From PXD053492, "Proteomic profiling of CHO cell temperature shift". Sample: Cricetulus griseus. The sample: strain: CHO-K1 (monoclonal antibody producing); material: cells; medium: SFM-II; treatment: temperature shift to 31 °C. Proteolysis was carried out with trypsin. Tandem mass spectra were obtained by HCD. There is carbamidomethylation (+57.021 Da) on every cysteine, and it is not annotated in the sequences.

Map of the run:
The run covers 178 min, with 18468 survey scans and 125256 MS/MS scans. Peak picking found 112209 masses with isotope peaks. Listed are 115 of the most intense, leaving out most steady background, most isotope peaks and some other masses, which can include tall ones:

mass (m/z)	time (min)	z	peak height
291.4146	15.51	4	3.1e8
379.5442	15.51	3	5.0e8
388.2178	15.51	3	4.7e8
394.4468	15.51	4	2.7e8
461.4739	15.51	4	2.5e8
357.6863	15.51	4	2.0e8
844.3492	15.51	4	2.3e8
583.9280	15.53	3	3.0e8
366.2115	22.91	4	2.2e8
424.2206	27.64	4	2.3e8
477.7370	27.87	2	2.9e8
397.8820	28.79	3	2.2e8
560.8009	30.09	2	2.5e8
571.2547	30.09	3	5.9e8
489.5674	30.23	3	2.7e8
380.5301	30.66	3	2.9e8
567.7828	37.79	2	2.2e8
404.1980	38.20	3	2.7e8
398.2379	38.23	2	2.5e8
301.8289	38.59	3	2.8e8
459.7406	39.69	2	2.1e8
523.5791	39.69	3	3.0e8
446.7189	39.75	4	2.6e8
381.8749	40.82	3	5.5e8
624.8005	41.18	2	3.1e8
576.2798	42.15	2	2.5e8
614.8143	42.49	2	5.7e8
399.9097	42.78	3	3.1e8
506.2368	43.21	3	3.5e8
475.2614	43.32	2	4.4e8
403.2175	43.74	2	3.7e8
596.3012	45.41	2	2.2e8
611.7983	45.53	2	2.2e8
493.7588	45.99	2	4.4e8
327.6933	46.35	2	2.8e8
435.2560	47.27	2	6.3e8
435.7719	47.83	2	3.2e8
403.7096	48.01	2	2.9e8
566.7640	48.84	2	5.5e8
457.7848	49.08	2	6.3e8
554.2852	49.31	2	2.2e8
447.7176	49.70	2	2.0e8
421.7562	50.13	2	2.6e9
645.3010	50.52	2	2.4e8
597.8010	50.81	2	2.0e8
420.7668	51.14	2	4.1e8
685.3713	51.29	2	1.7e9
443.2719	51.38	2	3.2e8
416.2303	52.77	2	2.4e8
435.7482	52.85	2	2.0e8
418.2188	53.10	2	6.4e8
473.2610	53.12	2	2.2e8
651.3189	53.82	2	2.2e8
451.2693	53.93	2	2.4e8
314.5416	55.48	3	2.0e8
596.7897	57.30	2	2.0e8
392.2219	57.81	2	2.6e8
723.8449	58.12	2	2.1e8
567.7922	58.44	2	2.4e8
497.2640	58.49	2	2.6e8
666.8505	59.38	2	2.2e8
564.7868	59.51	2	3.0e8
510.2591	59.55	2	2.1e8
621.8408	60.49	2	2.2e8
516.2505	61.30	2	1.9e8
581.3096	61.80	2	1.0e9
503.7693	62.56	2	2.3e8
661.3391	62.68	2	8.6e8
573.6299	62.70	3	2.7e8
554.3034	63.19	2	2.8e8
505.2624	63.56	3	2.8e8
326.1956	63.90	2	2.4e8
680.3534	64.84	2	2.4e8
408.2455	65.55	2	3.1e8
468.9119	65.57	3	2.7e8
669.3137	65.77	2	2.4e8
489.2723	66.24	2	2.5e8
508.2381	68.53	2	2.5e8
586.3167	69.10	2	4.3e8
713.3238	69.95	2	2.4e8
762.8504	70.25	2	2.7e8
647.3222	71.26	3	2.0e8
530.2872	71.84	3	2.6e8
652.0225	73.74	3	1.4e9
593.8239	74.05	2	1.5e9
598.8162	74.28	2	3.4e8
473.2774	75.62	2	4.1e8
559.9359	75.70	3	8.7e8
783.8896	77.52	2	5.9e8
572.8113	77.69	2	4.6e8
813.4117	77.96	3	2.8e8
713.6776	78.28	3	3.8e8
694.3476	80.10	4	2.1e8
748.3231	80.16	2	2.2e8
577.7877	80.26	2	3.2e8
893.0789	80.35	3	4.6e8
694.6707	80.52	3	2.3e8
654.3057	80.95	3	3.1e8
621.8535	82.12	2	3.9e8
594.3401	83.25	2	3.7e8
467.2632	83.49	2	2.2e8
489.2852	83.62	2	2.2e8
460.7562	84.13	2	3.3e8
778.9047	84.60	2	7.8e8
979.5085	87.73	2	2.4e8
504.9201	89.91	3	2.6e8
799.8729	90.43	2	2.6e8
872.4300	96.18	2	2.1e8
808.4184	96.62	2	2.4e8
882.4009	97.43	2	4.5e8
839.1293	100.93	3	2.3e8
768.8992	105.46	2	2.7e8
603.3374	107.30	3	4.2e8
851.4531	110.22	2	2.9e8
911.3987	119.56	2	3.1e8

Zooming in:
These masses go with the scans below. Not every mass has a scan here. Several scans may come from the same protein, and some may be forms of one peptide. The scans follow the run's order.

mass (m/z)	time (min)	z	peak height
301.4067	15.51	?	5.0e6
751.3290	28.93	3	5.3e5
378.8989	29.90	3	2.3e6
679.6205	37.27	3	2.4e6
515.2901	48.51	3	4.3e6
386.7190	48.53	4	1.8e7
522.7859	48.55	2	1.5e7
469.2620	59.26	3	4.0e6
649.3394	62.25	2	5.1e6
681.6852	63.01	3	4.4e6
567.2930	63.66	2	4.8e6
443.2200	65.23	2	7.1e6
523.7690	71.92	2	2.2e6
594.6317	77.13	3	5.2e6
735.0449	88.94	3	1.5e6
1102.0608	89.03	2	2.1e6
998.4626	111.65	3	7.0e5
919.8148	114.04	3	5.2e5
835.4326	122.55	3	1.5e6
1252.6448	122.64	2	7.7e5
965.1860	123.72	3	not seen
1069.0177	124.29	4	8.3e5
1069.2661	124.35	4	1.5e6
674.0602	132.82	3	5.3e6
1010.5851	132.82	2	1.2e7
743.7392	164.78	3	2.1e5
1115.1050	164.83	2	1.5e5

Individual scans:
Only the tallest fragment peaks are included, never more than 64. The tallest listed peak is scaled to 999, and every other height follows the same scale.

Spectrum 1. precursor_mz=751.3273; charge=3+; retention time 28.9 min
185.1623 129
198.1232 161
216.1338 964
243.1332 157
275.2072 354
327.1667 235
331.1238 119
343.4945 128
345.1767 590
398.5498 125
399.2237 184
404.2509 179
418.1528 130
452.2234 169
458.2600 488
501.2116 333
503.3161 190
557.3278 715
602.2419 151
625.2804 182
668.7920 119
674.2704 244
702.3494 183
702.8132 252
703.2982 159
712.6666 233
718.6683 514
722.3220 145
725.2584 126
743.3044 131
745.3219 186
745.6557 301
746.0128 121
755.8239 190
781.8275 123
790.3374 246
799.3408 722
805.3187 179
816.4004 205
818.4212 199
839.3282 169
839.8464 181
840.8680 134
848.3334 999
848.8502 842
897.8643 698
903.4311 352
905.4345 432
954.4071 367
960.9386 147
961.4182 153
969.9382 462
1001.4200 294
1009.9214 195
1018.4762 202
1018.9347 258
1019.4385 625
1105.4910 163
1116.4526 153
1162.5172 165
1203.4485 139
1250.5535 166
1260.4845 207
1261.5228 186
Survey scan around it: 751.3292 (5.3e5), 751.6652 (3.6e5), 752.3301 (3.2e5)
Top hit: SKELVSSSSSGSDSDS(ph)EVEKK
How sure: 80%
Other contenders: SKELVSSSSSGSDS(ph)DSEVEKK - 15%
The doubt is over which residue is modified.
Source protein: Activated RNA polymerase II transcriptional coactivator p15 (Sub1, A0A8C2LFM7)
Ions assigned (top candidate):
198.1232,b2-H2O+
216.1338,b2+
243.1332,internal EL
275.2072,y2+
327.1667,b3-H2O+
345.1767,b3+
404.2509,y3+
452.2234,y8-H3PO4++
458.2600,b4+
501.2116,y8++
503.3161,y4+
557.3278,b5+
602.2419,y10++
625.2804,y12-H3PO4++
668.7920,y13-H3PO4++
674.2704,y12++
718.6683,prec-H3PO4+++
722.3220,y20+++
745.3219,prec-H2O+++
745.6557,prec-NH3+++
755.8239,y15-H3PO4++
799.3408,y16-H3PO4++
816.4004,y7-H3PO4+
818.4212,b8+
839.3282,y16-H2O++
848.3334,y16++
897.8643,y17++
903.4311,y8-H3PO4+
954.4071,y18++
969.9382,y19-H3PO4++
1001.4200,y8+
1009.9214,y19-H2O++
1018.4762,y9-H3PO4+
1018.9347,y19++
1105.4910,y10-H3PO4+
1116.4526,y9+
1162.5172,y11-H3PO4+
1260.4845,y11+

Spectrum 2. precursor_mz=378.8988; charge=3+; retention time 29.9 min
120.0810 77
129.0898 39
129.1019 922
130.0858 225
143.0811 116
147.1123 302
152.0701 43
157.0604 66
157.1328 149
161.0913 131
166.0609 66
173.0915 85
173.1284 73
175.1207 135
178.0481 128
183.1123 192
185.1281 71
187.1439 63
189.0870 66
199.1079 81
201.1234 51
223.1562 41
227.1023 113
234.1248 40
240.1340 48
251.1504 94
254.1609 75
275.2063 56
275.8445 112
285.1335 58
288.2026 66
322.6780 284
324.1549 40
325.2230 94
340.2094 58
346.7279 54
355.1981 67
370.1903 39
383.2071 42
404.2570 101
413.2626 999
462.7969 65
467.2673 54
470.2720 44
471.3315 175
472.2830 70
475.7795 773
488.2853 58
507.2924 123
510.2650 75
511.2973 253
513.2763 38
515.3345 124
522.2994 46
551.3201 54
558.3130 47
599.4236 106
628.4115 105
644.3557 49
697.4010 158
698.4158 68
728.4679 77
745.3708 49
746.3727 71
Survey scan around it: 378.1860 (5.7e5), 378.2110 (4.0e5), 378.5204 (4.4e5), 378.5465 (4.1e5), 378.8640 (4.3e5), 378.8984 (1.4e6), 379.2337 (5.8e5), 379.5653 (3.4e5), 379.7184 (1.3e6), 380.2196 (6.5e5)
Top hit: (pyro)-QVVPEKPVKK
How sure: 99%
Other contenders: none close
Source protein: Activated RNA polymerase II transcriptional coactivator p15 (Sub1, A0A8C2LFM7)
Ions assigned:
129.1019,y1-H2O+
130.0858,y1-NH3+
147.1123,y1+
183.1123,a2+
275.2063,y2+
275.8445,y7+++
325.2230,internal KPV
355.1981,internal PEK
404.2570,y7-H2O++
413.2626,y7++
462.7969,y8++
471.3315,y4+
551.3201,internal PEKPV
599.4236,y5+
728.4679,y6+

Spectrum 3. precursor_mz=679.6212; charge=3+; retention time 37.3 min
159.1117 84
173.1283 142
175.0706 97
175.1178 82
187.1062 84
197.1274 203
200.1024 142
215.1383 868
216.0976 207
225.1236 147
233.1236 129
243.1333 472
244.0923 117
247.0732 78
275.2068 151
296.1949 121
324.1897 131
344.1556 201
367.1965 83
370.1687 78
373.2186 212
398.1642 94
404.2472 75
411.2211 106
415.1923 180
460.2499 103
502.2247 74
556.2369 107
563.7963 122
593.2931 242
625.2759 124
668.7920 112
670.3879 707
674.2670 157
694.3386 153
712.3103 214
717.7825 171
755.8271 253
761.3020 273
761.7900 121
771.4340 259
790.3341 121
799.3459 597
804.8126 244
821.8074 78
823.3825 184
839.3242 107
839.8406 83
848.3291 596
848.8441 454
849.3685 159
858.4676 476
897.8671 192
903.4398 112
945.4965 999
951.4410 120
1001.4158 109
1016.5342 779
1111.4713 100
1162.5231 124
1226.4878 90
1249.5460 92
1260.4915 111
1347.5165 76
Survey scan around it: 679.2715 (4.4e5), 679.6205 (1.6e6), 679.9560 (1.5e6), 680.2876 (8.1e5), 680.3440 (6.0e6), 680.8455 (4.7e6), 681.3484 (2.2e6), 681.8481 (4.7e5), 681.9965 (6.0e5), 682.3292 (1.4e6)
Top hit: ELVSSSSSGSDS(ph)DSEVEKK
How sure: 85%
Other contenders: ELVSSSSSGSDSDS(ph)EVEKK - 5%
The doubt is over which residue is modified.
Source protein: Activated RNA polymerase II transcriptional coactivator p15 (Sub1, A0A8C2LFM7)
Ions assigned (top candidate):
159.1117,internal VS-CO
175.0706,internal SS
187.1062,internal VS
215.1383,a2+
225.1236,b2-H2O+
243.1333,b2+
275.2068,y2+
324.1897,b3-H2O+
404.2472,y3+
411.2211,b4-H2O+
625.2759,y12-H3PO4++
668.7920,y13-H3PO4++
674.2670,y12++
712.3103,y14-H3PO4++
717.7825,y13++
755.8271,y15-H3PO4++
761.3020,y14++
799.3459,y16-H3PO4++
804.8126,y15++
839.3242,y16-H2O++
848.3291,y16++
897.8671,y17++
903.4398,y8-H3PO4+
1001.4158,y8+
1162.5231,y11-H3PO4+
1249.5460,y12-H3PO4+
1260.4915,y11+
1347.5165,y12+

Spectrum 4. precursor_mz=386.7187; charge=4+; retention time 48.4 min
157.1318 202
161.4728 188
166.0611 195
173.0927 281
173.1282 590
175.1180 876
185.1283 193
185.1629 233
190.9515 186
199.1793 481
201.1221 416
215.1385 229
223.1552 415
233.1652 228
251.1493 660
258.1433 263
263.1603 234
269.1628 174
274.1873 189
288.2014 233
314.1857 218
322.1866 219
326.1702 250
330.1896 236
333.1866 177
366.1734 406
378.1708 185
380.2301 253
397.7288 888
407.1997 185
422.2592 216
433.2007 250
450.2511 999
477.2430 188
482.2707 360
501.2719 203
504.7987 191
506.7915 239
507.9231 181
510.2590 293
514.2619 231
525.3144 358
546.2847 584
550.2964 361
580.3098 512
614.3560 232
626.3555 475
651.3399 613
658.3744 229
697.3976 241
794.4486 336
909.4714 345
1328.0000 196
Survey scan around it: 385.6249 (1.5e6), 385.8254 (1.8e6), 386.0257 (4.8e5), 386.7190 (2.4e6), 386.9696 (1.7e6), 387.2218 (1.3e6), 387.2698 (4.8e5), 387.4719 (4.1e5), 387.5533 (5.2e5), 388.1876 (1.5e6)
Top hit: VTAIHIDPATHLQK
How sure: 99%
Other contenders: none close
Source protein: Fatty acid synthase (Fasn, G3GXD7)
Ions assigned:
173.1282,a2+
201.1221,b2+
258.1433,y2-NH3+
263.1603,y4++
322.1866,internal AIH
326.1702,internal IDP
366.1734,internal HID
397.7288,y7++
407.1997,internal PATH
482.2707,y13+++
501.2719,b10-H2O++
525.3144,y4+
580.3098,y10++
626.3555,y5+
697.3976,y6+
794.4486,y7+
909.4714,y8+

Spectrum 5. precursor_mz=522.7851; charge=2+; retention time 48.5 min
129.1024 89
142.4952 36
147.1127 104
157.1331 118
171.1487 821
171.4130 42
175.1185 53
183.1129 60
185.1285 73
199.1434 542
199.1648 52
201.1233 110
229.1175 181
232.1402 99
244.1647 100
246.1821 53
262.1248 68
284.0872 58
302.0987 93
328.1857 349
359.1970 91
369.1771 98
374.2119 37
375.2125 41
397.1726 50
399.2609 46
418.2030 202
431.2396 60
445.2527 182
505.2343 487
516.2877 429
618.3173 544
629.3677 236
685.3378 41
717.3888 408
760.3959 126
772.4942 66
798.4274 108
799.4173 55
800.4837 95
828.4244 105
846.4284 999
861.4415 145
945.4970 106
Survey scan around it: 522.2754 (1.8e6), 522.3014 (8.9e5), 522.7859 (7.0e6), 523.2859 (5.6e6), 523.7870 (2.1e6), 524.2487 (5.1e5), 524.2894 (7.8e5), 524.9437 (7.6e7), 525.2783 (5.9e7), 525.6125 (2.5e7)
Top hit: VVEVLSGEGR
How sure: 99%
Other contenders: none close
Source protein: Fatty acid synthase (Fasn, G3GXD7)
Ions assigned:
171.1487,a2+
175.1185,y1+
183.1129,internal LS-H2O
199.1434,b2+
201.1233,internal LS
229.1175,internal VE
232.1402,y2+
328.1857,b3+
359.1970,y7++
418.2030,y4+
505.2343,y5+
618.3173,y6+
717.3888,y7+
828.4244,y8-H2O+
846.4284,y8+
945.4970,y9+

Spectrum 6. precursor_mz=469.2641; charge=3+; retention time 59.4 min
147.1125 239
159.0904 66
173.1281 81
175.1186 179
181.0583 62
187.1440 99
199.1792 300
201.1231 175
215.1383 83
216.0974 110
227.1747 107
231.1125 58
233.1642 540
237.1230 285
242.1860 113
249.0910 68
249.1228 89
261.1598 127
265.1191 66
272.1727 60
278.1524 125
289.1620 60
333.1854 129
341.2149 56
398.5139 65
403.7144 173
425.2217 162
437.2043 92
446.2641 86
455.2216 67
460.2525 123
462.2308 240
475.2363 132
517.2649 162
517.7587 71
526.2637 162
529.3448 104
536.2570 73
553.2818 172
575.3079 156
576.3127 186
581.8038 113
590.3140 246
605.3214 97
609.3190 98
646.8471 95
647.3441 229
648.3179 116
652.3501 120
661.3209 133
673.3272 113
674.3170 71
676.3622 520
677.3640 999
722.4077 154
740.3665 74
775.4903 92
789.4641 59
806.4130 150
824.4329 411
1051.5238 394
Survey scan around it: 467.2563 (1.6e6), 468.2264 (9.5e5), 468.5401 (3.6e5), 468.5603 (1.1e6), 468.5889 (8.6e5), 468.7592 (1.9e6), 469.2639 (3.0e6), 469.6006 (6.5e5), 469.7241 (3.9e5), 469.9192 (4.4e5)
Top hit: LLKPNTSVQFMK
How sure: 99%
Other contenders: none close
Source protein: Fatty acid synthase (Fasn, G3GXD7)
Ions assigned:
147.1125,y1+
199.1792,a2+
227.1747,b2+
278.1524,y2+
425.2217,y3+
462.2308,internal SVQF
517.2649,y9-H2O++
517.7587,y9-NH3++
526.2637,y9++
536.2570,y4-NH3+
553.2818,y4+
581.8038,y10-NH3++
590.3140,y10++
646.8471,y11++
652.3501,y5+
1051.5238,y9+

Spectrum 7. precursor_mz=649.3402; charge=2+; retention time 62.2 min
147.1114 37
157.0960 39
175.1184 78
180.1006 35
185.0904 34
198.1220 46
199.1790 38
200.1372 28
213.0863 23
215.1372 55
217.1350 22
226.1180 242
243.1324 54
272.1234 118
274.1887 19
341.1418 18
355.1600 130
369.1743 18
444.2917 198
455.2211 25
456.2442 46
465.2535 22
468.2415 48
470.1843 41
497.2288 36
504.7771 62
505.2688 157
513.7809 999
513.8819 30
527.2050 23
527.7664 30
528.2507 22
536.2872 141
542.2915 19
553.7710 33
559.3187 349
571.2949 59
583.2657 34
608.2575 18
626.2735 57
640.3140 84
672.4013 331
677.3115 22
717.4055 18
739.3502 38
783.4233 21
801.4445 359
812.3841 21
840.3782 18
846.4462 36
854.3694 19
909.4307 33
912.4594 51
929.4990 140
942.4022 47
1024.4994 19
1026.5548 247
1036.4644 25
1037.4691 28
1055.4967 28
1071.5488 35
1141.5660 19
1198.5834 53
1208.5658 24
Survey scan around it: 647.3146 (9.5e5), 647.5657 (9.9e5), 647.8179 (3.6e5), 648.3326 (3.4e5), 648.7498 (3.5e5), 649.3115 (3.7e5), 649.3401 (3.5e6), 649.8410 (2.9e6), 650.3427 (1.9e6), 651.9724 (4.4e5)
Top hit: VGDPQELN(deam)GIVR
How sure: 99%
Other contenders: none close
Source protein: Fatty acid synthase (Fasn, G3GXD7)
Ions assigned:
157.0960,b2+
175.1184,y1+
185.0904,internal DP-CO
198.1220,internal PQ-CO
213.0863,internal DP
215.1372,internal EL-CO
226.1180,internal PQ
243.1324,internal EL
272.1234,b3+
274.1887,y2+
341.1418,internal DPQ
355.1600,internal PQE
369.1743,b4+
444.2917,y4+
456.2442,y8-H2O++
465.2535,y8++
468.2415,internal PQEL
470.1843,internal DPQE
497.2288,b5+
504.7771,y9-H2O++
505.2688,y9-NH3++
513.7809,y9++
542.2915,y5-NH3+
559.3187,y5+
571.2949,y10++
583.2657,internal PQELN(deam)
608.2575,b6-H2O+
626.2735,b6+
672.4013,y6+
739.3502,b7+
783.4233,y7-H2O+
801.4445,y7+
929.4990,y8+
1024.4994,b10+
1026.5548,y9+
1141.5660,y10+
1198.5834,y11+

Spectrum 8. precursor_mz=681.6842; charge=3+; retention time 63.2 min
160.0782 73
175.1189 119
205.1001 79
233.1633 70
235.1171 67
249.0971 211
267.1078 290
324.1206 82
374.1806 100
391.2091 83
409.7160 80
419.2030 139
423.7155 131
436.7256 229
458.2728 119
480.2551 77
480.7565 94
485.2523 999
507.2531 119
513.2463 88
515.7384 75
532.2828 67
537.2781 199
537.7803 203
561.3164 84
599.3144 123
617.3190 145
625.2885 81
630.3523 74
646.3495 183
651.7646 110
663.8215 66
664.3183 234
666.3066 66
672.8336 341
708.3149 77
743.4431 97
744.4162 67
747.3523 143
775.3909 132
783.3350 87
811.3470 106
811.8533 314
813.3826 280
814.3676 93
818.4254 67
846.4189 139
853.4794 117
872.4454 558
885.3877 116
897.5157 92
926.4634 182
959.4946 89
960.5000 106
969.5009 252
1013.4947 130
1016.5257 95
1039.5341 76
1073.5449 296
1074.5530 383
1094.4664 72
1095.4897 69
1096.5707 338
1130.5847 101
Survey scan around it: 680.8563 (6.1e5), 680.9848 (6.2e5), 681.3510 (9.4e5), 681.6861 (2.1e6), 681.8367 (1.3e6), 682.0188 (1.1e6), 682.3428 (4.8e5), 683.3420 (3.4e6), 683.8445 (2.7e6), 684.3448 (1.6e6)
Top hit: LFDHPHVLNPPESTPVSR at M+1
How sure: 90%
Other contenders: none close
Source protein: Fatty acid synthase (Fasn, G3GXD7)
Ions assigned:
175.1189,y1+
233.1633,a2+
374.1806,b6++
423.7155,b7++
436.7256,y8++
458.2728,y4+
480.2551,b8++
480.7565,b8++ isotope
485.2523,y9++
513.2463,b4+
537.2781,b9++
537.7803,b9++ isotope
561.3164,internal PHVLN
646.3495,y6+
747.3523,b6+
775.3909,y7+
818.4254,a7+
846.4189,b7+
872.4454,y8+
959.4946,b8+
960.5000,b8+ isotope
969.5009,y9+
1073.5449,b9+
1074.5530,b9+ isotope

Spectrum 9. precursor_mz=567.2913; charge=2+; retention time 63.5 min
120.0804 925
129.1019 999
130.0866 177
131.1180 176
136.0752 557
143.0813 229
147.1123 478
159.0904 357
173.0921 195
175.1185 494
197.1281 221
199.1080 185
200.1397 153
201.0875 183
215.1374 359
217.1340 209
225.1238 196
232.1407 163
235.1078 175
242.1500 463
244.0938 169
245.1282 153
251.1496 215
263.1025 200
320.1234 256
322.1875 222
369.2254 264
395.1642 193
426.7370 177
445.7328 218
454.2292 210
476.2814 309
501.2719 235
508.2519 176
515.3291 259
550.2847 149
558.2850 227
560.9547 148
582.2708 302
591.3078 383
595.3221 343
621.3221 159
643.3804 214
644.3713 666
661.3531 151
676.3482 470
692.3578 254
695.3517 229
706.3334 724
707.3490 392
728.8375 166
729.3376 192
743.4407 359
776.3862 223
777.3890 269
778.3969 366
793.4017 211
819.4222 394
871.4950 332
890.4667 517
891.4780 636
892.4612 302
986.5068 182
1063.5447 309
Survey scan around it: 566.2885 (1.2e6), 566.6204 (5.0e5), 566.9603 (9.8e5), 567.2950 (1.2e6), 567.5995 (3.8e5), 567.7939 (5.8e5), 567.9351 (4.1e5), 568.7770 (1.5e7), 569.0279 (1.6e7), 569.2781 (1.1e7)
Top hit: AATPTAAMPFR
How sure: 99%
Other contenders: none close
Source protein: Fatty acid synthase (Fasn, G3GXD7)
Ions assigned:
120.0804,imm(F)
143.0813,b2+
175.1185,y1+
322.1875,y2+
445.7328,y8++
550.2847,y4+
558.2850,prec-H2O++
621.3221,y5+
692.3578,y6+
776.3862,y7-NH3+
793.4017,y7+
890.4667,y8+

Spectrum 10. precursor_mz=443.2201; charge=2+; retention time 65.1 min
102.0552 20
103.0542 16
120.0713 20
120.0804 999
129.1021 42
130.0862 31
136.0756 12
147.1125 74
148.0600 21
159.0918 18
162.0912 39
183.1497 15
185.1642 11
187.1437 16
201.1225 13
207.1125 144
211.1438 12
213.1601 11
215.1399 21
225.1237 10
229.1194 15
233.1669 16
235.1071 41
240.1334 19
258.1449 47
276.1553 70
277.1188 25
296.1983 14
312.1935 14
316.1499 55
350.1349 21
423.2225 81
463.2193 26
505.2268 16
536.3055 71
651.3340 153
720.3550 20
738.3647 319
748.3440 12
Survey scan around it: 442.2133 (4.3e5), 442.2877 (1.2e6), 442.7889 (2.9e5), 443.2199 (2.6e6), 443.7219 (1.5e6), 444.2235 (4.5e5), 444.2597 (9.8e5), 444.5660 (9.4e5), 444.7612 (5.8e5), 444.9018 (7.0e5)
Top hit: FSDLFEK
How sure: 99%
Other contenders: none close
Source protein: Programmed cell death 6-interacting protein (Pdcd6ip, A0A9J7FXQ8)
Ions assigned:
102.0552,imm(E)
120.0804,imm(F)
129.1021,y1-H2O+
130.0862,y1-NH3+
147.1125,y1+
201.1225,internal DL-CO
207.1125,a2+
229.1194,internal DL
235.1071,b2+
258.1449,y2-H2O+
276.1553,y2+
277.1188,internal FE
316.1499,internal SDL
350.1349,b3+
423.2225,y3+
463.2193,b4+
505.2268,internal DLFE
536.3055,y4+
651.3340,y5+
720.3550,y6-H2O+
738.3647,y6+

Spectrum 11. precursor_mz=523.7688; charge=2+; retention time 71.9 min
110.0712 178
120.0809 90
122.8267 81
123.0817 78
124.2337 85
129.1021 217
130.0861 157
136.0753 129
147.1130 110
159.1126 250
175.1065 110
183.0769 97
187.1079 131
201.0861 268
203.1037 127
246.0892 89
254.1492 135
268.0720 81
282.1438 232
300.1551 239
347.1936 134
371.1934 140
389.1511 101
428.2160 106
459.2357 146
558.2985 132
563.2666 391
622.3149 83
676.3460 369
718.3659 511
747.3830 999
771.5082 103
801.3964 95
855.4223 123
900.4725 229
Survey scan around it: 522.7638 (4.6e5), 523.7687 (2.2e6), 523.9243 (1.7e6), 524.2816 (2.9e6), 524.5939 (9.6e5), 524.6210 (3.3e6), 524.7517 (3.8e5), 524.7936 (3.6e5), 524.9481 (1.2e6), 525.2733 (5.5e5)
Top hit: (ac)-ASVALSEAEK
How sure: 99%
Other contenders: none close
Source protein: Exosome component 7 (Exosc7, A0A8C2L9W9)
Ions assigned:
129.1021,y1-H2O+
130.0861,y1-NH3+
147.1130,y1+
159.1126,internal SV-CO
183.0769,b2-H2O+
187.1079,internal SV
201.0861,b2+
282.1438,b3-H2O+
300.1551,b3+
347.1936,y3+
371.1934,b4+
563.2666,y5+
676.3460,y6+
747.3830,y7+

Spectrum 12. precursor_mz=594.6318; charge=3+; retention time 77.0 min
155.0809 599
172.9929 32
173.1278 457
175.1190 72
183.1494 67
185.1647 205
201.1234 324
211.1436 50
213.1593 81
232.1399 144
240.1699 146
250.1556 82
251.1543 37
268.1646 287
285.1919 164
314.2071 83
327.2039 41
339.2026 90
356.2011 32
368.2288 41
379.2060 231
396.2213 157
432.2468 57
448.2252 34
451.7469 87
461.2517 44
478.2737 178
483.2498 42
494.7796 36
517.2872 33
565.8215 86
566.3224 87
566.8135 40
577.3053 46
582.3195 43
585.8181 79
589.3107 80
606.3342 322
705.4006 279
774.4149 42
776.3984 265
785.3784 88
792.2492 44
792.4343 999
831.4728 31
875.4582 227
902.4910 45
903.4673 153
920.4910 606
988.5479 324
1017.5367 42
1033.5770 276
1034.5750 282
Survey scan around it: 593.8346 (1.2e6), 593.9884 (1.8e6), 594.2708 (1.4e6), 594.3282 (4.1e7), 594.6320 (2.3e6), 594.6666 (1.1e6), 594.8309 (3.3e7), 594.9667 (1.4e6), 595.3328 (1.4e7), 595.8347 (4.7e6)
Top hit: unidentified
Some peaks fit a peptide that may have been co-isolated: GPLQSVQVFGR (2+, m/z 594.33): b2+ 155.0809, y1+ 175.1190, y2+ 232.1399, b3+ 268.1646, y3+ 379.2060, b4+ 396.2213, y4+ 478.2737, y5+ 606.3342, y6+ 705.4006, y7+ 792.4343, y8+ 920.4910, y9+ 1033.5770

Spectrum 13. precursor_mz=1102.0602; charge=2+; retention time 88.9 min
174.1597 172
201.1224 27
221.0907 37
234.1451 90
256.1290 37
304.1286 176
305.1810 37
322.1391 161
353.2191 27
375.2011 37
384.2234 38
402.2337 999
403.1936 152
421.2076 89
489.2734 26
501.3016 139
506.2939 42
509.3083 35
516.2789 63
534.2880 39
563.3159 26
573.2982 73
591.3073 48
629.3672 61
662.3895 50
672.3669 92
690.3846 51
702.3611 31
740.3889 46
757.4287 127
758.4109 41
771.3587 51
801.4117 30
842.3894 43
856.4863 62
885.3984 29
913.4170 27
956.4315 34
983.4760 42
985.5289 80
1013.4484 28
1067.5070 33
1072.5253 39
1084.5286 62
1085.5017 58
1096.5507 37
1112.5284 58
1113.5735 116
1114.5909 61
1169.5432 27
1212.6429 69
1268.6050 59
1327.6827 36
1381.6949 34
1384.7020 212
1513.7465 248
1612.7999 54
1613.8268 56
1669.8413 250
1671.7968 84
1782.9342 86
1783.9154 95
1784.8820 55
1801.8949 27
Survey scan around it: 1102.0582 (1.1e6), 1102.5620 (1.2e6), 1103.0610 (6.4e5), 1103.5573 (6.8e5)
Top hit: GYTVLGVEGDVQEVQQVPASK
How sure: 99%
Other contenders: none close
Source protein: Fatty acid synthase (Fasn, G3GXD7)
Ions assigned:
201.1224,internal TV
221.0907,b2+
234.1451,y2+
256.1290,internal PAS
304.1286,b3-H2O+
305.1810,y3+
322.1391,b3+
384.2234,y4-H2O+
402.2337,y4+
403.1936,b4-H2O+
421.2076,b4+
501.3016,y5+
506.2939,a5+
516.2789,b5-H2O+
534.2880,b5+
563.3159,a6+
573.2982,b6-H2O+
591.3073,b6+
629.3672,y6+
662.3895,a7+
672.3669,b7-H2O+
690.3846,b7+
740.3889,y7-NH3+
757.4287,y7+
801.4117,b8-H2O+
856.4863,y8+
985.5289,y9+
1072.5253,b11-H2O+
1096.5507,y10-NH3+
1113.5735,y10+
1212.6429,y11+
1327.6827,y12+
1384.7020,y13+
1513.7465,y14+
1612.7999,y15+
1669.8413,y16+
1782.9342,y17+
1783.9154,b17-H2O+
1784.8820,b17-NH3+
1801.8949,b17+

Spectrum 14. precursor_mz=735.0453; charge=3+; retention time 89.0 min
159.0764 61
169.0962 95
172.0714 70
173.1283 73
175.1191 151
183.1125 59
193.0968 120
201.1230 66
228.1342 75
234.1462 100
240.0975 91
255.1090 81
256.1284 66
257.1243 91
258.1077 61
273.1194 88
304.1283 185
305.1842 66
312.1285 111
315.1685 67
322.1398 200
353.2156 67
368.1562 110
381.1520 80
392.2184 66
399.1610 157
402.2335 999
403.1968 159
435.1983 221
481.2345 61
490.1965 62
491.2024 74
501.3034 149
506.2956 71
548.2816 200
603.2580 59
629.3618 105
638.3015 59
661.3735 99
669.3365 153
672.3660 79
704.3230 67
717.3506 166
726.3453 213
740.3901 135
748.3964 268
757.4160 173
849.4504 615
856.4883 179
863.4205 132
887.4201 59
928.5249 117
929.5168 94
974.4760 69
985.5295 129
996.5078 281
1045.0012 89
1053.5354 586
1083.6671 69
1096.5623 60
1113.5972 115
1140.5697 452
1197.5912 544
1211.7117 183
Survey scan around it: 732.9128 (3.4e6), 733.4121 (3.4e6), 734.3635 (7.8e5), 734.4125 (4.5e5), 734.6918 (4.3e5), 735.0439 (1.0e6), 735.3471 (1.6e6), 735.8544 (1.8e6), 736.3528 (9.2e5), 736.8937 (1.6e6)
The same neutral mass as scan 13, at another charge and at about the same time. The peaks in common include that scan's y3+, y4+, y5+, y6+, y7+, y8+, y9+ and y10+.
Top hit: GYTVLGVEGDVQEVQQVPASK
How sure: 99%
Other contenders: none close
Source protein: Fatty acid synthase (Fasn, G3GXD7)
Ions assigned:
193.0968,a2+
234.1462,y2+
256.1284,internal PAS
304.1283,b3-H2O+
305.1842,y3+
322.1398,b3+
402.2335,y4+
403.1968,b4-H2O+
501.3034,y5+
629.3618,y6+
672.3660,b7-H2O+
740.3901,y7-NH3+
757.4160,y7+
856.4883,y8+
985.5295,y9+
1096.5623,y10-NH3+
1113.5972,y10+

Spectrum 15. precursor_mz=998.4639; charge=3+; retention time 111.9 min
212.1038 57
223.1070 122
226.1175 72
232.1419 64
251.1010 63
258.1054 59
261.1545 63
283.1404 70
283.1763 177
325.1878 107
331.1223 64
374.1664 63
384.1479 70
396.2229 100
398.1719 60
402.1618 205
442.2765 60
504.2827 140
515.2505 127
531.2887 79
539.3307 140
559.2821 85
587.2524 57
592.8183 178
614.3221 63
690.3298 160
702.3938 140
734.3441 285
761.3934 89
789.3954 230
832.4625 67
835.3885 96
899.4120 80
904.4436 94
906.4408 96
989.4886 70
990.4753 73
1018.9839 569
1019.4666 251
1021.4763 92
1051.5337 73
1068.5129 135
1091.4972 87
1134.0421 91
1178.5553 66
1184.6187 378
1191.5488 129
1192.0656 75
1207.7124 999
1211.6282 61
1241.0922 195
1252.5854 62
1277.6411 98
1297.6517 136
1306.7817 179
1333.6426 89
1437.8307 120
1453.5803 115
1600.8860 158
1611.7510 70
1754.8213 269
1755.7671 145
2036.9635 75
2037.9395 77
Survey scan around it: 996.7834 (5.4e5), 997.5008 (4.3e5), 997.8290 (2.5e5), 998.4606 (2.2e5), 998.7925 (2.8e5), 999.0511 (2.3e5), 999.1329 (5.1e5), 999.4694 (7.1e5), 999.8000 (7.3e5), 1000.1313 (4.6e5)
Top hit: LEKPSEGYLEFFVDCSANATPEFEGR at M+1
How sure: 90%
Other contenders: none close
Source protein: Exosome component 7 (Exosc7, A0A8C2L9W9)
Ions assigned:
232.1419,y2+
734.3441,y6+
761.3934,b13-H2O++
835.3885,y7+
899.4120,b15-NH3++
904.4436,b8+
906.4408,y8+
1091.4972,y10+
1178.5553,y11+
1453.5803,y13+

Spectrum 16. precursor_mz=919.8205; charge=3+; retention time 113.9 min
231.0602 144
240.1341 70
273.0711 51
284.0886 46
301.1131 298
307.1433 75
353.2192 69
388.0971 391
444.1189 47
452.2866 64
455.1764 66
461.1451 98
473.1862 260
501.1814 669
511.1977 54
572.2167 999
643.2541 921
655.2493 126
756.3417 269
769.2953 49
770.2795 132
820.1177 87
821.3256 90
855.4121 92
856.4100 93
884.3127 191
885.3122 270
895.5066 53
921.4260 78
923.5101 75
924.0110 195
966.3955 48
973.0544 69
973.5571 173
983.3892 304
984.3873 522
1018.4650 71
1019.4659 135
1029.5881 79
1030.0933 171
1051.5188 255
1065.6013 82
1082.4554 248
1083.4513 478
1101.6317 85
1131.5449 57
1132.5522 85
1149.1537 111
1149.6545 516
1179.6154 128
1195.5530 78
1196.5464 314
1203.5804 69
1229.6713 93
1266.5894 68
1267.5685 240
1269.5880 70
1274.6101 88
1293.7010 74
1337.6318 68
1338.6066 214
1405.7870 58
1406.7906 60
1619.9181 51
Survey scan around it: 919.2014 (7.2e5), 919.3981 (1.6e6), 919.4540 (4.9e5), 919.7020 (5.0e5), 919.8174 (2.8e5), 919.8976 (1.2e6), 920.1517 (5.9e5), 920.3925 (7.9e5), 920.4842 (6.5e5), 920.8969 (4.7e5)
Top hit: NGECPAALVGGINVLLKPNTSVQFMK
How sure: 90%
Other contenders: none close
Source protein: Fatty acid synthase (Fasn, G3GXD7)
Ions assigned:
284.0886,b3-NH3+
301.1131,b3+
444.1189,b4-NH3+
461.1451,b4+
923.5101,y17++
973.0544,y18++
1029.5881,y19++
1030.0933,y19++ isotope
1051.5188,y9+
1149.1537,y22++
1179.6154,y10+
1293.7010,y24++
1405.7870,y12+
1406.7906,y12+ isotope

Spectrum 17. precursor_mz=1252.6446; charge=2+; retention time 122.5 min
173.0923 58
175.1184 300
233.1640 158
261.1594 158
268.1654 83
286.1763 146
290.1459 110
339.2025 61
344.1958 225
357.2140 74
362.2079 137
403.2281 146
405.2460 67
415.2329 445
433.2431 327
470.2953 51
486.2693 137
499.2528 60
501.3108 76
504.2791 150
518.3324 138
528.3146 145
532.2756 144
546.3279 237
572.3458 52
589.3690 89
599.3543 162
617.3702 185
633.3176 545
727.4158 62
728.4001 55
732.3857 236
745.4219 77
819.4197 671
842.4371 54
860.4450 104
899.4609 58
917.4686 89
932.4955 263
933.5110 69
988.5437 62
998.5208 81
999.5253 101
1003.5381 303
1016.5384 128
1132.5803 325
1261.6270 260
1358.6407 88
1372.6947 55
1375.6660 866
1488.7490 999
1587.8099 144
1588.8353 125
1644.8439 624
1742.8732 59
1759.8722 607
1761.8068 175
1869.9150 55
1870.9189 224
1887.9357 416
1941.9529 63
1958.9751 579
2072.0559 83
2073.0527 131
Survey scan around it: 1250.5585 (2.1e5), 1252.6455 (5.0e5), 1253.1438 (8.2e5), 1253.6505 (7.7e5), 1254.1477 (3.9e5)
Top hit: FLTALAQDGVINEEALSVTELDR
How sure: 99%
Other contenders: none close
Source protein: Programmed cell death 6-interacting protein (Pdcd6ip, A0A9J7FXQ8)
Ions assigned:
173.0923,internal TA
175.1184,y1+
233.1640,a2+
261.1594,b2+
268.1654,internal LTA-H2O
286.1763,internal LTA
290.1459,y2+
344.1958,b3-H2O+
357.2140,internal TALA
362.2079,b3+
403.2281,y3+
405.2460,a4+
415.2329,b4-H2O+
433.2431,b4+
518.3324,a5+
528.3146,b5-H2O+
532.2756,y4+
546.3279,b5+
589.3690,a6+
599.3543,b6-H2O+
617.3702,b6+
633.3176,y5+
727.4158,b7-H2O+
728.4001,b7-NH3+
732.3857,y6+
745.4219,b7+
819.4197,y7+
842.4371,b8-H2O+
860.4450,b8+
899.4609,b9-H2O+
917.4686,b9+
932.4955,y8+
988.5437,a10+
998.5208,b10-H2O+
999.5253,b10-H2O+ isotope
1003.5381,y9+
1016.5384,b10+
1132.5803,y10+
1261.6270,y11+
1358.6407,y12-NH3+
1372.6947,b13+
1375.6660,y12+
1488.7490,y13+
1587.8099,y14+
1644.8439,y15+
1759.8722,y16+
1869.9150,y17-H2O+
1887.9357,y17+
1941.9529,y18-NH3+
1958.9751,y18+
2072.0559,y19+
2073.0527,y19+ isotope

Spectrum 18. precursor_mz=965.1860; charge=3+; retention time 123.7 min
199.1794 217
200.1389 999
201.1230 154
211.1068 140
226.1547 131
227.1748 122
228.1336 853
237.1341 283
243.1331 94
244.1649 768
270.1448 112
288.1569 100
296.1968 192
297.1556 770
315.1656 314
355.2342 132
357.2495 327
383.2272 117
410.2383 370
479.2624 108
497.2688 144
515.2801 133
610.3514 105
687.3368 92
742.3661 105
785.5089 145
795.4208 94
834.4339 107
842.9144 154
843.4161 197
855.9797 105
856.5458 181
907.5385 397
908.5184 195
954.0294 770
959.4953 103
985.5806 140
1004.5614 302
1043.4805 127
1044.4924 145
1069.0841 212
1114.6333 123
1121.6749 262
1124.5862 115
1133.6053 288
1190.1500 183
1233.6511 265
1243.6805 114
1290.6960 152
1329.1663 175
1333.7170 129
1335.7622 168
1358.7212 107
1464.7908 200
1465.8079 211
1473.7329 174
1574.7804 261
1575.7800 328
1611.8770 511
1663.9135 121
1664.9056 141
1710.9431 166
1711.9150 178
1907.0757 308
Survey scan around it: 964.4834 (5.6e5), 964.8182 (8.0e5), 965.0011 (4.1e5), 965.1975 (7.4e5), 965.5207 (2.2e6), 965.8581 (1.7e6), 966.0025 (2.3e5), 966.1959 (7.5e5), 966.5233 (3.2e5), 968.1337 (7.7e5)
Top hit: NLSLSLEETPVVFEDVTIHQATILPK
How sure: 99%
Other contenders: none close
Source protein: Fatty acid synthase (Fasn, G3GXD7)
Ions assigned:
200.1389,a2+
201.1230,internal LS
211.1068,b2-NH3+
226.1547,y2-H2O+
228.1336,b2+
243.1331,internal LE
244.1649,y2+
270.1448,internal SLS-H2O
288.1569,internal SLS
296.1968,internal PVV
297.1556,b3-H2O+
315.1656,b3+
357.2495,y3+
410.2383,b4-H2O+
497.2688,b5-H2O+
515.2801,b5+
610.3514,b6-H2O+
687.3368,internal PVVFED
855.9797,y15++
907.5385,y8+
954.0294,y17++
1004.5614,y18++
1069.0841,y19++
1121.6749,y10+
1124.5862,y20-H2O++
1133.6053,y20++
1190.1500,y21++
1233.6511,y22++
1333.7170,y24++
1335.7622,y12+
1464.7908,y13+
1611.8770,y14+
1710.9431,y15+
1907.0757,y17+
Probable second peptide in the scan: LLQTDDEEEAGLLELLK (2+, m/z 965.00): b2+ 227.1748, b3+ 355.2342, y7+ 785.5089, y8+ 856.5458, y10+ 1114.6333, y11+ 1243.6805, y13+ 1473.7329, y14+ 1574.7804

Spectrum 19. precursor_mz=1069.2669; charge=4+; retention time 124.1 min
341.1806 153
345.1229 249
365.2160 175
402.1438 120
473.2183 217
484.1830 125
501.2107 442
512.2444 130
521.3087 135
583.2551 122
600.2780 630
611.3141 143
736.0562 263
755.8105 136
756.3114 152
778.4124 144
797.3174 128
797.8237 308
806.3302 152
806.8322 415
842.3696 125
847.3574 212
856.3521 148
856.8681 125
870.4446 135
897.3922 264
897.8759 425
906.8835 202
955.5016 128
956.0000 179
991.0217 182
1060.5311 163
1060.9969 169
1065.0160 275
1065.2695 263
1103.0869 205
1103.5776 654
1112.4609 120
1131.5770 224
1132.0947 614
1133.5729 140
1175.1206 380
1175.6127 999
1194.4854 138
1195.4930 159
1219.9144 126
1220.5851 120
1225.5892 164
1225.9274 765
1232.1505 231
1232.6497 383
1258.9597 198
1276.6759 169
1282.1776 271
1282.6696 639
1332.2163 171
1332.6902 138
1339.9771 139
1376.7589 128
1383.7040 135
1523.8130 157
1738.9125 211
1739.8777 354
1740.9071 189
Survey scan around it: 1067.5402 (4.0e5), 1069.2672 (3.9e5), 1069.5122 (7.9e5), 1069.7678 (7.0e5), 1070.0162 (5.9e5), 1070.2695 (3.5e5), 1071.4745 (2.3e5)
Top hit: CPSGVVPACHNSEDTVTISGPQAAVSEFVEQ(deam)LKQEGVFAK
How sure: 75%
Other contenders: none close
Source protein: Fatty acid synthase (Fasn, G3GXD7), if the peptide is right
Ions assigned:
341.1806,internal PSGV
345.1229,b3+
365.2160,y3+
402.1438,b4+
473.2183,a5+
501.2107,b5+
521.3087,y5+
600.2780,b6+
736.0562,y20+++
755.8105,b14++
756.3114,b14++ isotope
778.4124,y7+
797.3174,b15-H2O++
797.8237,b15-NH3++
806.3302,b15++
847.3574,b16-NH3++
870.4446,y15++
897.3922,b17-H2O++
897.8759,b17-NH3++
955.5016,y17++
956.0000,y17++ isotope
991.0217,y18++
1065.0160,prec-NH3++++
1065.2695,prec-NH3++++ isotope
1103.5776,y20++
1132.0947,y21++
1175.6127,y22++
1225.5892,y34+++
1232.1505,y23++
1232.6497,y23++ isotope
1282.6696,y24++
1332.2163,y25++
1376.7589,y12+
1523.8130,y13+
1739.8777,y15+

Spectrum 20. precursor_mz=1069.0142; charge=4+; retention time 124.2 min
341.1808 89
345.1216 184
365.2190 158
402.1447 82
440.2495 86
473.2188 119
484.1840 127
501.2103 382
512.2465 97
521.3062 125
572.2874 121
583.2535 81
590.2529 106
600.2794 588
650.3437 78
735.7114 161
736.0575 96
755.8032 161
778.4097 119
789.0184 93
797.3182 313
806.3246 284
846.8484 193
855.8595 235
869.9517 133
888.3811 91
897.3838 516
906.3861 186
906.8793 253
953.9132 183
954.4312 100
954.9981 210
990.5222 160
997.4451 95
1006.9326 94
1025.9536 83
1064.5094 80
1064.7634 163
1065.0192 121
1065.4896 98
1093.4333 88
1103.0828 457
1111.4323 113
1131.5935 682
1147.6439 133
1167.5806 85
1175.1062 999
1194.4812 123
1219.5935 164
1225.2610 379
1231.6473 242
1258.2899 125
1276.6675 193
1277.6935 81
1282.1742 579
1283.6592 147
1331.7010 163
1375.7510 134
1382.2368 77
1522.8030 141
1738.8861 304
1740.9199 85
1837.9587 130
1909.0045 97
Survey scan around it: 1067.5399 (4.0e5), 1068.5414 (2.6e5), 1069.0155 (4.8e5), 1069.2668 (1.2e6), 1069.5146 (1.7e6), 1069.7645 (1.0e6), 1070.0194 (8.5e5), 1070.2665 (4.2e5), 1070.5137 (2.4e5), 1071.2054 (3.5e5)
Top hit: CPSGVVPACHNSEDTVTISGPQAAVSEFVEQLKQEGVFAK
How sure: 99%
Other contenders: none close
Source protein: Fatty acid synthase (Fasn, G3GXD7)
Ions assigned:
341.1808,internal PSGV
345.1216,b3+
365.2190,y3+
402.1447,b4+
440.2495,internal PSGVV
473.2188,a5+
501.2103,b5+
521.3062,y5+
572.2874,a6+
590.2529,b11++
600.2794,b6+
650.3437,y6+
735.7114,y20+++
755.8032,b14++
778.4097,y7+
797.3182,b15-H2O++
806.3246,b15++
846.8484,b16-H2O++
855.8595,b16++
869.9517,y15++
897.3838,b17-H2O++
906.3861,b17++
953.9132,b18-H2O++
954.9981,y17++
990.5222,y18++
997.4451,b19-H2O++
1025.9536,b20-H2O++
1064.5094,prec-H2O++++
1064.7634,prec-NH3++++
1065.0192,prec-NH3++++ isotope
1103.0828,y20++
1131.5935,y21++
1147.6439,y10+
1175.1062,y22++
1225.2610,y34+++
1231.6473,y23++
1258.2899,y35+++
1276.6675,y11+
1282.1742,y24++
1331.7010,y25++
1375.7510,y12+
1382.2368,y26++
1522.8030,y13+
1738.8861,y15+
1837.9587,y16+
1909.0045,y17+

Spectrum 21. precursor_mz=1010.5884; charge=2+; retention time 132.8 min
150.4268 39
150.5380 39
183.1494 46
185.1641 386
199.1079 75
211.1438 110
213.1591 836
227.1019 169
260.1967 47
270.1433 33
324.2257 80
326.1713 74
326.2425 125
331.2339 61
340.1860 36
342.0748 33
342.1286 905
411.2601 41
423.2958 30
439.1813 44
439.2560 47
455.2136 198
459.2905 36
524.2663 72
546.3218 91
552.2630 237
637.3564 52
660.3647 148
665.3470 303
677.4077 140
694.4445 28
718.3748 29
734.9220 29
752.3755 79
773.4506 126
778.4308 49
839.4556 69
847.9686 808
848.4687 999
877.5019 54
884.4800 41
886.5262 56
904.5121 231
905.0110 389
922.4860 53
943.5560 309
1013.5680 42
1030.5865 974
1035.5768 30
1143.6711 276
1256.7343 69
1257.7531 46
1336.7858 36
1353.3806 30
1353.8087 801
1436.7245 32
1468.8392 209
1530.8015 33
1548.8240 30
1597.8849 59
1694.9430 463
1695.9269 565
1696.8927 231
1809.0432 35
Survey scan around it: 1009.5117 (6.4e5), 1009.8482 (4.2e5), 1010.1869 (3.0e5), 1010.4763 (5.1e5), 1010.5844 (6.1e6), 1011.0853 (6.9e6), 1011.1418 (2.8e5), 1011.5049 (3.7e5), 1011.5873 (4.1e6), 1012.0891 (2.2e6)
Top hit: VLLPEDPLISGLLNSQALK
How sure: 99%
Other contenders: none close
Source protein: Fatty acid synthase (Fasn, G3GXD7)
Ions assigned:
183.1494,internal LP-CO
185.1641,a2+
199.1079,internal PE-CO
211.1438,internal LP
213.1591,b2+
227.1019,internal PE
260.1967,y2+
324.2257,internal LLP
326.1713,internal DPL
326.2425,b3+
331.2339,y3+
340.1860,internal LPE
342.1286,internal PED
411.2601,internal PLIS
423.2958,b4+
439.1813,internal PEDP
439.2560,internal DPLI
455.2136,internal LPED
459.2905,y4+
546.3218,y5+
552.2630,internal PEDPL
660.3647,y6+
665.3470,internal PEDPLI
677.4077,y13++
734.9220,y14++
773.4506,y7+
839.4556,y16-NH3++
847.9686,y16++
848.4687,y16++ isotope
877.5019,b8+
886.5262,y8+
904.5121,y17++
905.0110,y17++ isotope
943.5560,y9+
1013.5680,y10-NH3+
1030.5865,y10+
1143.6711,y11+
1336.7858,y13-NH3+
1353.8087,y13+
1468.8392,y14+
1597.8849,y15+
1694.9430,y16+

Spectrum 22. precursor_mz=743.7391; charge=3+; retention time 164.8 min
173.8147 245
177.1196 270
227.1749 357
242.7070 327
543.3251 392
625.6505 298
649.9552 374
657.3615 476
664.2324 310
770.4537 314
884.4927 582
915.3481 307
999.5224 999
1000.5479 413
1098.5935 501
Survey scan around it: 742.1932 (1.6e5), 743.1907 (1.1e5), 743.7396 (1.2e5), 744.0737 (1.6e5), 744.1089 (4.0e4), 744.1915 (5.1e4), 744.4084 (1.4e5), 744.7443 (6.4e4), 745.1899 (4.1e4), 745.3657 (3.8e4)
Top hit: LLLEVSYEAIVDGGINPASLR
How sure: 90%
Other contenders: none close
Source protein: Fatty acid synthase (Fasn, G3GXD7)
Ions assigned:
227.1749,b2+
543.3251,y5+
657.3615,y6+
770.4537,y7+
884.4927,y9+
999.5224,y10+
1000.5479,b9-H2O+
1098.5935,y11+

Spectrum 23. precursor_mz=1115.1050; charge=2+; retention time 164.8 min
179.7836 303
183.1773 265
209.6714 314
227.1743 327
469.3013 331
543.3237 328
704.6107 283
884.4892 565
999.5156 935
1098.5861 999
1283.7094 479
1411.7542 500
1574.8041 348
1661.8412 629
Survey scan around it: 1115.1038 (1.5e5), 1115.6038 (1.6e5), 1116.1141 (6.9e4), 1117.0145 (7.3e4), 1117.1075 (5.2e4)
The same neutral mass as scan 22, in a different charge state and at about the same time. The peaks in common include that scan's b2+, y5+, y9+, y10+ and y11+.
Top hit: LLLEVSYEAIVDGGINPASLR
How sure: 90%
Other contenders: none close
Source protein: Fatty acid synthase (Fasn, G3GXD7)
Ions assigned:
227.1743,b2+
469.3013,b4+
543.3237,y5+
884.4892,y9+
999.5156,y10+
1098.5861,y11+
1411.7542,y14+
1574.8041,y15+
1661.8412,y16+

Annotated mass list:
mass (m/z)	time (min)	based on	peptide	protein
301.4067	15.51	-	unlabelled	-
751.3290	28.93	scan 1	SKELVSSSSSGSDSDS(ph)EVEKK (site uncertain)	Sub1
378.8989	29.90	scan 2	(pyro)-QVVPEKPVKK	Sub1
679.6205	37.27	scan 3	ELVSSSSSGSDS(ph)DSEVEKK (site uncertain)	Sub1
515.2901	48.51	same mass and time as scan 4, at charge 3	VTAIHIDPATHLQK	Fasn
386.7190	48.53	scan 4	VTAIHIDPATHLQK	Fasn
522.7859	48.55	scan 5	VVEVLSGEGR	Fasn
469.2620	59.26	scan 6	LLKPNTSVQFMK	Fasn
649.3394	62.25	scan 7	VGDPQELN(deam)GIVR	Fasn
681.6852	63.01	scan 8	LFDHPHVLNPPESTPVSR at M+1	Fasn
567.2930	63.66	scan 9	AATPTAAMPFR	Fasn
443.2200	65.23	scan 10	FSDLFEK	Pdcd6ip
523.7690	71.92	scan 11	(ac)-ASVALSEAEK	Exosc7
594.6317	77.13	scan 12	unlabelled	-
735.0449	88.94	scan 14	GYTVLGVEGDVQEVQQVPASK	Fasn
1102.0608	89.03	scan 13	GYTVLGVEGDVQEVQQVPASK	Fasn
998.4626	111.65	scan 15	LEKPSEGYLEFFVDCSANATPEFEGR at M+1	Exosc7
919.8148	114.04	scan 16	NGECPAALVGGINVLLKPNTSVQFMK	Fasn
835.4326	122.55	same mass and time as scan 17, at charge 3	FLTALAQDGVINEEALSVTELDR	Pdcd6ip
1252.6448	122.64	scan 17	FLTALAQDGVINEEALSVTELDR	Pdcd6ip
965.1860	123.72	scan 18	NLSLSLEETPVVFEDVTIHQATILPK	Fasn
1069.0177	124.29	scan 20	CPSGVVPACHNSEDTVTISGPQAAVSEFVEQLKQEGVFAK	Fasn
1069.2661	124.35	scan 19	CPSGVVPACHNSEDTVTISGPQAAVSEFVEQ(deam)LKQEGVFAK (uncertain)	Fasn, if the peptide is right
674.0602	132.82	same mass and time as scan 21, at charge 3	VLLPEDPLISGLLNSQALK	Fasn
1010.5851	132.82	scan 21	VLLPEDPLISGLLNSQALK	Fasn
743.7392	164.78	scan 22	LLLEVSYEAIVDGGINPASLR	Fasn
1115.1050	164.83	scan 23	LLLEVSYEAIVDGGINPASLR	Fasn

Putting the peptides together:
- Scans 1, 2 and 3: 3 peptides of Activated RNA polymerase II transcriptional coactivator p15 (Sub1, A0A8C2LFM7). These scans cover residues 4-24 and 30-39 of its 127 residues.
- Scans 4, 5, 6, 7, 8, 9, 13, 14, 16, 18, 20, 21, 22 and 23: 12 peptides of Fatty acid synthase (Fasn, G3GXD7). These scans cover residues 81-101, 177-202, 299-310, 458-489, 634-673, 902-927, 968-985, 1053-1066, 1202-1220 and 1237-1246 of its 2503 residues. Scan 19 may belong here too.
- Scans 10 and 17: 2 peptides of Programmed cell death 6-interacting protein (Pdcd6ip, A0A9J7FXQ8). These scans cover residues 356-362 and 589-611 of its 872 residues.
- Scans 11 and 15: 2 peptides of Exosome component 7 (Exosc7, A0A8C2L9W9). These scans cover residues 2-11 and 71-96 of its 291 residues.